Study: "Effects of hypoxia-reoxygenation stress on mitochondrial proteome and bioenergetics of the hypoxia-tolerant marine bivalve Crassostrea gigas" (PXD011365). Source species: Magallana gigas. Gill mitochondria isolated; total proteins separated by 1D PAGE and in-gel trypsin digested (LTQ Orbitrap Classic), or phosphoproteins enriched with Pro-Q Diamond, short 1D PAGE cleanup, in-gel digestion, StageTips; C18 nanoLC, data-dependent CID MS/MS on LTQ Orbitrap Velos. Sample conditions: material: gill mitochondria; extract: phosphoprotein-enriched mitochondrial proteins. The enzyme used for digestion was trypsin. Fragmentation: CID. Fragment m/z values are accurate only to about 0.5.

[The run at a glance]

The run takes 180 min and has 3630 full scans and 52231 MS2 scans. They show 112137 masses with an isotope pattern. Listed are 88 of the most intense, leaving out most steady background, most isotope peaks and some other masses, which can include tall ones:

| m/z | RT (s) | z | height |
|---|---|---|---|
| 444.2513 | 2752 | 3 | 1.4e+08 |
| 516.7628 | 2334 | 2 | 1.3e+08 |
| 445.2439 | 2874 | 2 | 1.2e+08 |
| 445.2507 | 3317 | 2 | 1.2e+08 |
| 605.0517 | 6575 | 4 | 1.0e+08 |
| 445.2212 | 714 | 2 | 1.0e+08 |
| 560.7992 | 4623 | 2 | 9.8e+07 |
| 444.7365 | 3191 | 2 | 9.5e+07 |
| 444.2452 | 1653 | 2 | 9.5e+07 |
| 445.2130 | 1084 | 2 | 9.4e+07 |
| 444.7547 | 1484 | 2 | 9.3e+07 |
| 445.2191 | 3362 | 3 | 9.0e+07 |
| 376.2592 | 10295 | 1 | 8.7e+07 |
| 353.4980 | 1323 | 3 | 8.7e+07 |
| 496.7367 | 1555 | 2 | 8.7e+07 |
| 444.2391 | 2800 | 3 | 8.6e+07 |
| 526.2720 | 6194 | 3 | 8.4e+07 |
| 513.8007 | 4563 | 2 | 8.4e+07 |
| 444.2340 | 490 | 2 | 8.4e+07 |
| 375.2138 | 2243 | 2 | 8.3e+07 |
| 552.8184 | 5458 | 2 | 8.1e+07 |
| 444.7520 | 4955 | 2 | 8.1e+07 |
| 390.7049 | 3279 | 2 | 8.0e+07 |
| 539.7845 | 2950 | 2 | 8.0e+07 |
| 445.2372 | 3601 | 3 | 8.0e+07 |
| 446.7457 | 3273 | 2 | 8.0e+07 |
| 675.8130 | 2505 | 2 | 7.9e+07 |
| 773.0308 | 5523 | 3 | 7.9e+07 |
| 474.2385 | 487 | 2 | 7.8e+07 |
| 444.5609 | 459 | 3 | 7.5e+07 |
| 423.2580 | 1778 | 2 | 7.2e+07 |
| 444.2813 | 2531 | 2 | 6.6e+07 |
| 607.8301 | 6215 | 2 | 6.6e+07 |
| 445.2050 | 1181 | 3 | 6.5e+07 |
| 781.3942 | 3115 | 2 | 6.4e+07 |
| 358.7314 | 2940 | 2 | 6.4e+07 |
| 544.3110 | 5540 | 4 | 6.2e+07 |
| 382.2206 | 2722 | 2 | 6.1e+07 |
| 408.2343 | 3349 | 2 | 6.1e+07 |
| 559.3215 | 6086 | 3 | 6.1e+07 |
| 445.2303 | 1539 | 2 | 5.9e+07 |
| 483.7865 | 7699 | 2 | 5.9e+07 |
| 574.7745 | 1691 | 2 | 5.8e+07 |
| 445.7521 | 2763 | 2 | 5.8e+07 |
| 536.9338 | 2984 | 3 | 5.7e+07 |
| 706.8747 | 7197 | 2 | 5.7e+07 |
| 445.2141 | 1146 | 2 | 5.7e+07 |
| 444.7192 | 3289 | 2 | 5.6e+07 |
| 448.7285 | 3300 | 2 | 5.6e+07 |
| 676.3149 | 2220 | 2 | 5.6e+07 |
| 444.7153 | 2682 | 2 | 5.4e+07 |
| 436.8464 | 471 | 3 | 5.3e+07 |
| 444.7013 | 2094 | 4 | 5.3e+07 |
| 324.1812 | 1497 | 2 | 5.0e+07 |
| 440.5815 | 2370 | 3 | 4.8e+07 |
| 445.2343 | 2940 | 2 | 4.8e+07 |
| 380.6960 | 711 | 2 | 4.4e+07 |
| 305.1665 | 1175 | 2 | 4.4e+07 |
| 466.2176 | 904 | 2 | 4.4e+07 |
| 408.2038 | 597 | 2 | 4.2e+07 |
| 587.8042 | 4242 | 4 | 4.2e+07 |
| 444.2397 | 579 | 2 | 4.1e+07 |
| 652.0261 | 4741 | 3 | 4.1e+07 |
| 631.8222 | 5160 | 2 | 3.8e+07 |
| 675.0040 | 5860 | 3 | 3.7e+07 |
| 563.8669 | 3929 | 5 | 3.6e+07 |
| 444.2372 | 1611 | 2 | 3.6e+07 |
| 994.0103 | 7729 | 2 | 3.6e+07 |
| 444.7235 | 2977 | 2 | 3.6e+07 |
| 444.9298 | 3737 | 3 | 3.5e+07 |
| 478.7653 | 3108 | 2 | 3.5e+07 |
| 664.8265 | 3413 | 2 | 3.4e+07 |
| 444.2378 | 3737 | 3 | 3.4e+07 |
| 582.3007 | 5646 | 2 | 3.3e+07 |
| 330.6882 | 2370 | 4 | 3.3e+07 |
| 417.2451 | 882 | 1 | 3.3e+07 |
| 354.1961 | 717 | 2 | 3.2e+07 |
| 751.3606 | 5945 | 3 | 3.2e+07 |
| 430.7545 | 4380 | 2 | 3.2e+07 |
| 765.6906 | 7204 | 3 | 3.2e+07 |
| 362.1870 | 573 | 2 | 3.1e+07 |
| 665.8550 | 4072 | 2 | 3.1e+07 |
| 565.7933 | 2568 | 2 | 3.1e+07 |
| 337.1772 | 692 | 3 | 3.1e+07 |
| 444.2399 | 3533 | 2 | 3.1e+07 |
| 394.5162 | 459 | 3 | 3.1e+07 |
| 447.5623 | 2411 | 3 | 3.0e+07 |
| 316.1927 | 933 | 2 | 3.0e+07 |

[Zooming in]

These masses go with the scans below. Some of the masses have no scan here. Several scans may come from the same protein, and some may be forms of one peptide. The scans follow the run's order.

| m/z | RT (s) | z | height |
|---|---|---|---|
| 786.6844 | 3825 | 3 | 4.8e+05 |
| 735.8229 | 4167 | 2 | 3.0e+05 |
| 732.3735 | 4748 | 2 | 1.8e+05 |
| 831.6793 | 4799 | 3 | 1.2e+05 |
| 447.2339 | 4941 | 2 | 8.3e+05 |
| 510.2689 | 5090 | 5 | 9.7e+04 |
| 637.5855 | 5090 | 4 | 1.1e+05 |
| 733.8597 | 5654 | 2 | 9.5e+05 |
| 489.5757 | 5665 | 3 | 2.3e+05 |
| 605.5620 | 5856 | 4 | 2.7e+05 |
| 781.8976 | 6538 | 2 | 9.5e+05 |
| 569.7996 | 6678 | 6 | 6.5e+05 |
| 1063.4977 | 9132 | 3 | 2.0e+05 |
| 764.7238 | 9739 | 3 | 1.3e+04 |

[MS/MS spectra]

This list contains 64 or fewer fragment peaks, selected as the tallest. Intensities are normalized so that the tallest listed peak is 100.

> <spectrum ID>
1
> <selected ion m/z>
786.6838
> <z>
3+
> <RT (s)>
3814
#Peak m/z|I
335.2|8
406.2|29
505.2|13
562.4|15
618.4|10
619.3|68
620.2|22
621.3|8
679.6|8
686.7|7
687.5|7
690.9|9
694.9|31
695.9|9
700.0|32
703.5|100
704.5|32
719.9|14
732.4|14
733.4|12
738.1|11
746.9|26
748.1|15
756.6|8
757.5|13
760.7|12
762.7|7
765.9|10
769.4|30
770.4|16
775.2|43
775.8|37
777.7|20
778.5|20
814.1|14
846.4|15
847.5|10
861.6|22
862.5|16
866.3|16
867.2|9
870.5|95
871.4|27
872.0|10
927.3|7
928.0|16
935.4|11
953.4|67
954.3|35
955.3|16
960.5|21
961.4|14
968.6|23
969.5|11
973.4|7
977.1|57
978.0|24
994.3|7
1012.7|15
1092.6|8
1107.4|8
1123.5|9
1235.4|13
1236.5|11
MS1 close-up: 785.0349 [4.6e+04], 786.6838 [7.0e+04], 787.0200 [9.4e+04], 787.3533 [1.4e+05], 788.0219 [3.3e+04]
Best match: no peptide assigned

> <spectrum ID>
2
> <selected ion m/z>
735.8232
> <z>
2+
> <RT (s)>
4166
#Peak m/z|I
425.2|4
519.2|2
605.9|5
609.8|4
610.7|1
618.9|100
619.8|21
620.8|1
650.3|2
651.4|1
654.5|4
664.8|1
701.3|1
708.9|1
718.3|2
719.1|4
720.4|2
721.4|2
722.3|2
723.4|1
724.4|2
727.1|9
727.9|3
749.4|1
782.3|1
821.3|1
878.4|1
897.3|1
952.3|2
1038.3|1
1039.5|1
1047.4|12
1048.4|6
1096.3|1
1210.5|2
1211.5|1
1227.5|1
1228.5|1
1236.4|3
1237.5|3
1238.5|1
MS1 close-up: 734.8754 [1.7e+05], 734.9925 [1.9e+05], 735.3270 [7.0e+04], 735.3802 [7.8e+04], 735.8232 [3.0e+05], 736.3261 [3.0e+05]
Best match: YAPSC(+71.04)EVMGSMPK
Confidence: likely
From: Ig-like domain-containing protein (A0A8W8MCK3, Magallana gigas), if the peptide is right
Assigned peaks: 519.2 -> y5 | 609.8 -> y11-H2O²⁺ | 618.9 -> y11²⁺ | 650.3 -> y6 | 654.5 -> y12²⁺ | 727.1 -> p-H2O²⁺ | 1236.4 -> y11 | 1237.5 -> y11 iso1

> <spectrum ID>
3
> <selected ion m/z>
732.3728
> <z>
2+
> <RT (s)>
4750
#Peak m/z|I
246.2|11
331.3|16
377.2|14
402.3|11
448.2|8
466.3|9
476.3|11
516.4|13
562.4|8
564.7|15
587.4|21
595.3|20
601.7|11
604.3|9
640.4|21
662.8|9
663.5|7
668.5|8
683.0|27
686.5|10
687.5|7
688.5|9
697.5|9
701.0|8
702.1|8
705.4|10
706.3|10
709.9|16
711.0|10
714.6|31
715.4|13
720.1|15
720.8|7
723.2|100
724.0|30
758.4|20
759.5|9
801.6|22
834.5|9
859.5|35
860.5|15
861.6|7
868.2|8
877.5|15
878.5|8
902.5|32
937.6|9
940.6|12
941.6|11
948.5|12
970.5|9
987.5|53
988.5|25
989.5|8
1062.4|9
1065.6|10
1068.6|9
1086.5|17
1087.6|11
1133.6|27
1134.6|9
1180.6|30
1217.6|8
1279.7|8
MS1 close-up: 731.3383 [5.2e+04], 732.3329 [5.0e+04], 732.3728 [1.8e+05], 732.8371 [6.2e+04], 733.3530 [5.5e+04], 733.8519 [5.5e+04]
Best match: ALVDYTDVANAPSK
Confidence: near certain
From: F-box domain-containing protein (A0A8W8IZD7, Magallana gigas)
Assigned peaks: 331.3 -> y3 | 402.3 -> y4 | 516.4 -> y5 | 562.4 -> b5 | 587.4 -> y6 | 640.4 -> y12²⁺ | 663.5 -> b6 | 686.5 -> y7 | 723.2 -> p-H2O²⁺ | 801.6 -> y8 | 859.5 -> b8-H2O | 860.5 -> b8-H2O iso1 | 877.5 -> b8 | 878.5 -> b8 iso1 | 902.5 -> y9 | 948.5 -> b9 | 1062.4 -> b10 | 1065.6 -> y10 | 1133.6 -> b11 | 1134.6 -> b11 iso1 | 1180.6 -> y11 | 1279.7 -> y12

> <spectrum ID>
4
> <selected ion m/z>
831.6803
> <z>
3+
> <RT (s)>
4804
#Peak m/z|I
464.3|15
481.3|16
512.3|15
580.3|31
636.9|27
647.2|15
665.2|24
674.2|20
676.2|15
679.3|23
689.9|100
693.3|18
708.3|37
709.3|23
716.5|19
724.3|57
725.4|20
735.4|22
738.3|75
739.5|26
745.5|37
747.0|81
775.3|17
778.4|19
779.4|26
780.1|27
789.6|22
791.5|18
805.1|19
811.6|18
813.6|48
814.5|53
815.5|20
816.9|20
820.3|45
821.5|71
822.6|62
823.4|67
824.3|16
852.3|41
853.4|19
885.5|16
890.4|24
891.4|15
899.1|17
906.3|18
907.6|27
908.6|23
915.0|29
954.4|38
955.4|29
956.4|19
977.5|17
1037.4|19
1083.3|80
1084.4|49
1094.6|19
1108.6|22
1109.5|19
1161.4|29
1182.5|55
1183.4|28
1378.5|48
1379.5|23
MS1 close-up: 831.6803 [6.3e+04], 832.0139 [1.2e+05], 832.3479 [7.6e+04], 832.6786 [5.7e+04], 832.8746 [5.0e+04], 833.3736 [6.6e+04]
Best match: SC(+57.02)C(+57.02)TGVDQSNYIANANPEC(+71.04)YR
Confidence: toss-up
From: Tetraspanin (A0A8W8L2I5, Magallana gigas), if the peptide is right
Assigned peaks: 512.3 -> y3 | 636.9 -> b11²⁺ | 647.2 -> b6-H2O | 665.2 -> b6 | 738.3 -> y5 | 739.5 -> y5 iso1 | 780.1 -> b7 | 821.5 -> b15²⁺ | 852.3 -> y6 | 853.4 -> y6 iso1 | 890.4 -> b8-H2O | 891.4 -> b8-H2O iso1 | 915.0 -> y15²⁺ | 1037.4 -> y8 | 1108.6 -> y9 | 1109.5 -> y9 iso1

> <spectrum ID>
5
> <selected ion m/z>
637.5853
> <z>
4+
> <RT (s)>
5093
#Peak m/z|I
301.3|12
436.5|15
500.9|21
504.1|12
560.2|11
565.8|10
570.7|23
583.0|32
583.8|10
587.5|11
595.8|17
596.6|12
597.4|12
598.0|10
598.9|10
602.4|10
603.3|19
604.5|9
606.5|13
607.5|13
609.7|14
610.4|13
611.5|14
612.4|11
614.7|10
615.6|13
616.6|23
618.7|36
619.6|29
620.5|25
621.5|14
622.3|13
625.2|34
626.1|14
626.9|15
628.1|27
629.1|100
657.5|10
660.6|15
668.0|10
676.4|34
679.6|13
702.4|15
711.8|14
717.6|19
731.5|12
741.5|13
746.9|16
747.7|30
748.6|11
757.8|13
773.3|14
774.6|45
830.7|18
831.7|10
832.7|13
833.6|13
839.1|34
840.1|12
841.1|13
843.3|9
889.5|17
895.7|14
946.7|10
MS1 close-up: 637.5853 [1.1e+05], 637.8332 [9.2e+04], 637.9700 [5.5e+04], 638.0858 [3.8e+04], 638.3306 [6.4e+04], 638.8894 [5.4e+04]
Best match: KDHYLTLENNEALHQVEVLPGK
Confidence: near certain
From: Ig-like domain-containing protein (A0A8W8MCK3, Magallana gigas)
Assigned peaks: 301.3 -> y3 | 436.5 -> b7²⁺ | 500.9 -> b8²⁺ | 595.8 -> y11²⁺ | 657.5 -> b5 | 660.6 -> y12²⁺ | 679.6 -> b11²⁺ | 717.6 -> y13²⁺ | 741.5 -> y7 | 774.6 -> y14²⁺ | 839.1 -> y15²⁺

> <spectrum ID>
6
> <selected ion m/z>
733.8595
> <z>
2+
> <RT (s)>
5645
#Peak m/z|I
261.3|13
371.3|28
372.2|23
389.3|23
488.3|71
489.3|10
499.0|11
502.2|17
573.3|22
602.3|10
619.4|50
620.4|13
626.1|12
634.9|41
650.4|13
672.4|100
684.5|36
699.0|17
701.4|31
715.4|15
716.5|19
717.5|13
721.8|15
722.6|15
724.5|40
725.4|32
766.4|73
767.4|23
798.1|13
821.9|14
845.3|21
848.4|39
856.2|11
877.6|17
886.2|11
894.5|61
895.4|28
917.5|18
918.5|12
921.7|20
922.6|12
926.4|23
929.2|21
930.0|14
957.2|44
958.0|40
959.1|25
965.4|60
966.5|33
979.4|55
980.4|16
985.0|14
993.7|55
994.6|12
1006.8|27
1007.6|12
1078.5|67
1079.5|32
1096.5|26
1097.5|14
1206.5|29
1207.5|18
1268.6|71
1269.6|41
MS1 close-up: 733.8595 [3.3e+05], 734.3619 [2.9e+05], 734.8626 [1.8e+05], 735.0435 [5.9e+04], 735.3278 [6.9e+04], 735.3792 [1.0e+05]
Best match: VVGDMAQFMVQNK
Confidence: near certain
From: pyruvate carboxylase (CGI_10017251, K1QHI5, Magallana gigas)
Assigned peaks: 371.3 -> b4 | 389.3 -> y3 | 488.3 -> y4 | 489.3 -> y4 iso1 | 502.2 -> b5 | 573.3 -> b6 | 602.3 -> y5-NH3 | 619.4 -> y5 | 620.4 -> y5 iso1 | 634.9 -> y11²⁺ | 684.5 -> y12²⁺ | 701.4 -> b7 | 724.5 -> p-H2O²⁺ | 766.4 -> y6 | 767.4 -> y6 iso1 | 848.4 -> b8 | 894.5 -> y7 | 895.4 -> y7 iso1 | 965.4 -> y8 | 966.5 -> y8 iso1 | 979.4 -> b9 | 980.4 -> b9 iso1 | 1078.5 -> b10 | 1079.5 -> b10 iso1 | 1096.5 -> y9 | 1097.5 -> y9 iso1 | 1206.5 -> b11 | 1207.5 -> b11 iso1 | 1268.6 -> y11 | 1269.6 -> y11 iso1

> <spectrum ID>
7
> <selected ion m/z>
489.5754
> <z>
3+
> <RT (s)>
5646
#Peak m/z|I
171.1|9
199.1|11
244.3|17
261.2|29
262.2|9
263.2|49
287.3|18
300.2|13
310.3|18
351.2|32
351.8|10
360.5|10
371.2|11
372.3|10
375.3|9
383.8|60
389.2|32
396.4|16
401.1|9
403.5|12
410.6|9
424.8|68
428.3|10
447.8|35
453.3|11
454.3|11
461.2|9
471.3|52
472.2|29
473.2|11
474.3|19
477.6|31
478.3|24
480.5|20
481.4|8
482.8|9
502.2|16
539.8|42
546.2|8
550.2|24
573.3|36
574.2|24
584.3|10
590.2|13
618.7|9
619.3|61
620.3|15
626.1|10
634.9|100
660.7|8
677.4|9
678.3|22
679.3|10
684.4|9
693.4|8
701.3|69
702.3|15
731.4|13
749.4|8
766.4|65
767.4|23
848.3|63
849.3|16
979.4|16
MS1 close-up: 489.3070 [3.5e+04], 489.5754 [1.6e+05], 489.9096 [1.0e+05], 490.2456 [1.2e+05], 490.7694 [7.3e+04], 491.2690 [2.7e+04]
The same neutral mass as scan 6, in a different charge state and at about the same time. The peaks in common include that scan's b7, b8, b9, y3, y5, y6, y11²⁺ and y12²⁺.
Best match: VVGDMAQFMVQNK
Confidence: near certain
From: pyruvate carboxylase (CGI_10017251, K1QHI5, Magallana gigas)
Assigned peaks: 171.1 -> a2 | 199.1 -> b2 | 261.2 -> y2 | 287.3 -> b6²⁺ | 310.3 -> y5²⁺ | 351.2 -> b7²⁺ | 371.2 -> b4 or y3-H2O | 383.8 -> y6²⁺ | 389.2 -> y3 | 424.8 -> b8²⁺ | 447.8 -> y7²⁺ | 471.3 -> y4-NH3 | 502.2 -> b5 | 539.8 -> b10²⁺ | 573.3 -> b6 | 619.3 -> y5 | 620.3 -> y5 iso1 | 634.9 -> y11²⁺ | 660.7 -> b12²⁺ | 684.4 -> y12²⁺ | 701.3 -> b7 | 702.3 -> b7 iso1 | 749.4 -> y6-NH3 | 766.4 -> y6 | 767.4 -> y6 iso1 | 848.3 -> b8 | 849.3 -> b8 iso1 | 979.4 -> b9

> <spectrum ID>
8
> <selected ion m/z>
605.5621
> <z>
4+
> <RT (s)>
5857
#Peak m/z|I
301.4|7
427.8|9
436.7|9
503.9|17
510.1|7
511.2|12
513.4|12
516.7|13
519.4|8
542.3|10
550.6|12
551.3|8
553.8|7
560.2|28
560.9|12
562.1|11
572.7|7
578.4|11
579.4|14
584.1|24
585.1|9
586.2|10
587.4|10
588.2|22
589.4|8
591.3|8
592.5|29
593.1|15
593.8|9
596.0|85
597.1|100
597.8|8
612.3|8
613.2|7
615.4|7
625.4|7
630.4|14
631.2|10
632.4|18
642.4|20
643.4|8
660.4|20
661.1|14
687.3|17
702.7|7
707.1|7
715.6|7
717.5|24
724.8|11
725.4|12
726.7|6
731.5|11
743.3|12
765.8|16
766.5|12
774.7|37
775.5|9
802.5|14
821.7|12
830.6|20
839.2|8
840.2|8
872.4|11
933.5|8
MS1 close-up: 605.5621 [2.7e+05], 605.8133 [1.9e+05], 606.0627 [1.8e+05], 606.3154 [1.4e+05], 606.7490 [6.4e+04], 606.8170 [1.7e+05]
Relative to scan 5, this peptide measures about 128.09 Da lighter. The peaks in common include that scan's y3, y11²⁺, y12²⁺, y13²⁺, y14²⁺ and y15²⁺. Moved by the same mass, divided by the ion's charge: that scan's b8²⁺ to 436.7 (b7²⁺ here), b11²⁺ to 615.4 (b10²⁺ here).
Best match: DHYLTLENNEALHQVEVLPGK
Confidence: near certain
From: Ig-like domain-containing protein (A0A8W8MCK3, Magallana gigas)
Assigned peaks: 301.4 -> y3 | 436.7 -> b7²⁺ | 513.4 -> y5 | 596.0 -> y11²⁺ | 612.3 -> b5-H2O | 615.4 -> b10²⁺ | 630.4 -> b5 | 642.4 -> y6 | 643.4 -> y6 iso1 | 660.4 -> y12²⁺ | 717.5 -> y13²⁺ | 725.4 -> b6-H2O | 743.3 -> b6 | 774.7 -> y14²⁺ | 839.2 -> y15²⁺ | 872.4 -> b7

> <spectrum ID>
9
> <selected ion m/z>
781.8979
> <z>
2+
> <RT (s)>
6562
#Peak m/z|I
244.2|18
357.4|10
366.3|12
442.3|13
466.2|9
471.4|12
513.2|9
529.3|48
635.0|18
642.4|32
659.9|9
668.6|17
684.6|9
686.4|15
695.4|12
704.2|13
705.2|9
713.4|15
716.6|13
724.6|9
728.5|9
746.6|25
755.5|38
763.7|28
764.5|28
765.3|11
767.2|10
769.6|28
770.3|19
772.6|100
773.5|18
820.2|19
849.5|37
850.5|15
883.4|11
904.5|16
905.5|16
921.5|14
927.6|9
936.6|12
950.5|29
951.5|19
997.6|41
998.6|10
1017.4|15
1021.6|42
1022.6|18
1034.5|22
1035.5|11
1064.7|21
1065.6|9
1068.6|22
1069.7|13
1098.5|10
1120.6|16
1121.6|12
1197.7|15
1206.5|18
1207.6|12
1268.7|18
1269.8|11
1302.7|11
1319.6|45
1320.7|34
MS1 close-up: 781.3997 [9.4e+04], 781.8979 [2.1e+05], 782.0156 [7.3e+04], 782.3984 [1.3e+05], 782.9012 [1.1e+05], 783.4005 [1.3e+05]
Best match: MYAEANQLLGDIPK
Confidence: near certain
From: pyruvate carboxylase (CGI_10017251, K1QHI5, Magallana gigas)
Assigned peaks: 244.2 -> y2 | 357.4 -> y3 | 366.3 -> b3 | 442.3 -> y8²⁺ | 529.3 -> y5 | 635.0 -> y12²⁺ | 642.4 -> y6 | 716.6 -> y13²⁺ | 755.5 -> y7 | 772.6 -> p-H2O²⁺ | 883.4 -> y8 | 921.5 -> b8 | 997.6 -> y9 | 998.6 -> y9 iso1 | 1017.4 -> b9-NH3 | 1034.5 -> b9 | 1035.5 -> b9 iso1 | 1068.6 -> y10 | 1069.7 -> y10 iso1 | 1197.7 -> y11 | 1206.5 -> b11 | 1207.6 -> b11 iso1 | 1268.7 -> y12 | 1269.8 -> y12 iso1 | 1302.7 -> b12-NH3 | 1319.6 -> b12 | 1320.7 -> b12 iso1

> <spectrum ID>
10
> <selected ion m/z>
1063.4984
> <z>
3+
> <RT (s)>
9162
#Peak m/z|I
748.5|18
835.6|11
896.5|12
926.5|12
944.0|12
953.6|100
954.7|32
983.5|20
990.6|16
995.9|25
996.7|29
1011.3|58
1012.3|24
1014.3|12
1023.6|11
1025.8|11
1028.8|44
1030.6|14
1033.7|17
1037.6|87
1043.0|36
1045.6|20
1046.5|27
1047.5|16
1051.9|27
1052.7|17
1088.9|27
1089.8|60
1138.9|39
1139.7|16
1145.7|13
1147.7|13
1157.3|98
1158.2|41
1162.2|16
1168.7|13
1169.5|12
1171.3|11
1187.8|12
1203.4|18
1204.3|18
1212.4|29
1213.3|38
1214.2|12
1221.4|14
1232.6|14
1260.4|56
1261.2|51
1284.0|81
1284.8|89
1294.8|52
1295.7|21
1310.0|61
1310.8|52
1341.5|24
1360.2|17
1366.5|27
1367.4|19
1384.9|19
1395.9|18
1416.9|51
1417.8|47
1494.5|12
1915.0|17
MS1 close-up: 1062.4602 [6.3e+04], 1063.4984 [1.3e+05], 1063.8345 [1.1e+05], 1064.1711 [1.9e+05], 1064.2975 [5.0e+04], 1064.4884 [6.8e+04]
Best match: not identified

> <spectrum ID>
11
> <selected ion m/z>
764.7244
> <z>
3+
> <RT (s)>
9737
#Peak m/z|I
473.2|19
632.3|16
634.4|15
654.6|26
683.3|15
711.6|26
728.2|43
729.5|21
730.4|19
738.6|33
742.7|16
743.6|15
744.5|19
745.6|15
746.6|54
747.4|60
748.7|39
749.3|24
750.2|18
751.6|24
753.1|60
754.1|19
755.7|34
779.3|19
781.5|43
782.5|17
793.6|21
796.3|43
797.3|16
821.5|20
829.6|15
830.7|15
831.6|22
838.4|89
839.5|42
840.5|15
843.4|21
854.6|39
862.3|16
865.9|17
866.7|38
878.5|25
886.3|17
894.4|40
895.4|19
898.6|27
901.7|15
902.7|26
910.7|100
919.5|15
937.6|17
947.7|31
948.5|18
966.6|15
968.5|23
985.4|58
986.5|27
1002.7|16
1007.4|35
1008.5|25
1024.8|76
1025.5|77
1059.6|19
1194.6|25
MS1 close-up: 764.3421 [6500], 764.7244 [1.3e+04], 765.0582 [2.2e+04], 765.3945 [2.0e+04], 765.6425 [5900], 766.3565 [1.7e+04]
Best match: DDNQPIIGLLDIFGFENFPK
Confidence: near certain
From: non-specific serine/threonine protein kinase (CGI_10007692, K1P7T4, Magallana gigas)
Assigned peaks: 473.2 -> b4 | 634.4 -> y5 | 654.6 -> b12²⁺ | 683.3 -> b6 | 728.2 -> b13²⁺ | 747.4 -> b14-H2O²⁺ | 749.3 -> y13²⁺ | 779.3 -> b7-NH3 | 781.5 -> y6 | 782.5 -> y6 iso1 | 796.3 -> b7 | 797.3 -> b7 iso1 | 838.4 -> y7 | 839.5 -> y7 iso1 | 862.3 -> y15²⁺ | 894.4 -> b16²⁺ | 910.7 -> y16²⁺ | 966.6 -> b9 | 968.5 -> y8-NH3 | 985.4 -> y8 | 986.5 -> y8 iso1 | 1024.8 -> b18²⁺ | 1194.6 -> b11

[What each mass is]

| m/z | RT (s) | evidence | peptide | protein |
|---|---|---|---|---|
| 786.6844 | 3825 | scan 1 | unlabelled | - |
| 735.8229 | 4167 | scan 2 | YAPSC(+71.04)EVMGSMPK (uncertain) | Ig-like domain-containing protein (A0A8W8MCK3), if the peptide is right |
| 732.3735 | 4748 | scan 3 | ALVDYTDVANAPSK | F-box domain-containing protein (A0A8W8IZD7) |
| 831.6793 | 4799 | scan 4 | SC(+57.02)C(+57.02)TGVDQSNYIANANPEC(+71.04)YR (only a guess) | Tetraspanin (A0A8W8L2I5), if the peptide is right |
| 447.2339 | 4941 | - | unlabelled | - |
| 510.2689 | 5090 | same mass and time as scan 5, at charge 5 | KDHYLTLENNEALHQVEVLPGK | Ig-like domain-containing protein (A0A8W8MCK3) |
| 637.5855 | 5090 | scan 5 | KDHYLTLENNEALHQVEVLPGK | Ig-like domain-containing protein (A0A8W8MCK3) |
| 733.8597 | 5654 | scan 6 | VVGDMAQFMVQNK | pyruvate carboxylase (K1QHI5) |
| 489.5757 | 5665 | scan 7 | VVGDMAQFMVQNK | pyruvate carboxylase (K1QHI5) |
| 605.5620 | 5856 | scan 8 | DHYLTLENNEALHQVEVLPGK | Ig-like domain-containing protein (A0A8W8MCK3) |
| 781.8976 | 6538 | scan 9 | MYAEANQLLGDIPK | pyruvate carboxylase (K1QHI5) |
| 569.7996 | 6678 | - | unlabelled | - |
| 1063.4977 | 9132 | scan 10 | unlabelled | - |
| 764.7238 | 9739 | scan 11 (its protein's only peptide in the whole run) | DDNQPIIGLLDIFGFENFPK | non-specific serine/threonine protein kinase (K1P7T4) (rests on one peptide) |

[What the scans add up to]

- Scans 5 and 8: 2 peptides of Ig-like domain-containing protein (A0A8W8MCK3, Magallana gigas). These scans cover residues 158-179 of its 396 residues. Scan 2 may belong here too.
- Scans 6, 7 and 9: 2 peptides of pyruvate carboxylase (CGI_10017251, K1QHI5, Magallana gigas). These scans cover residues 1087-1100 and 1107-1119 of its 1374 residues.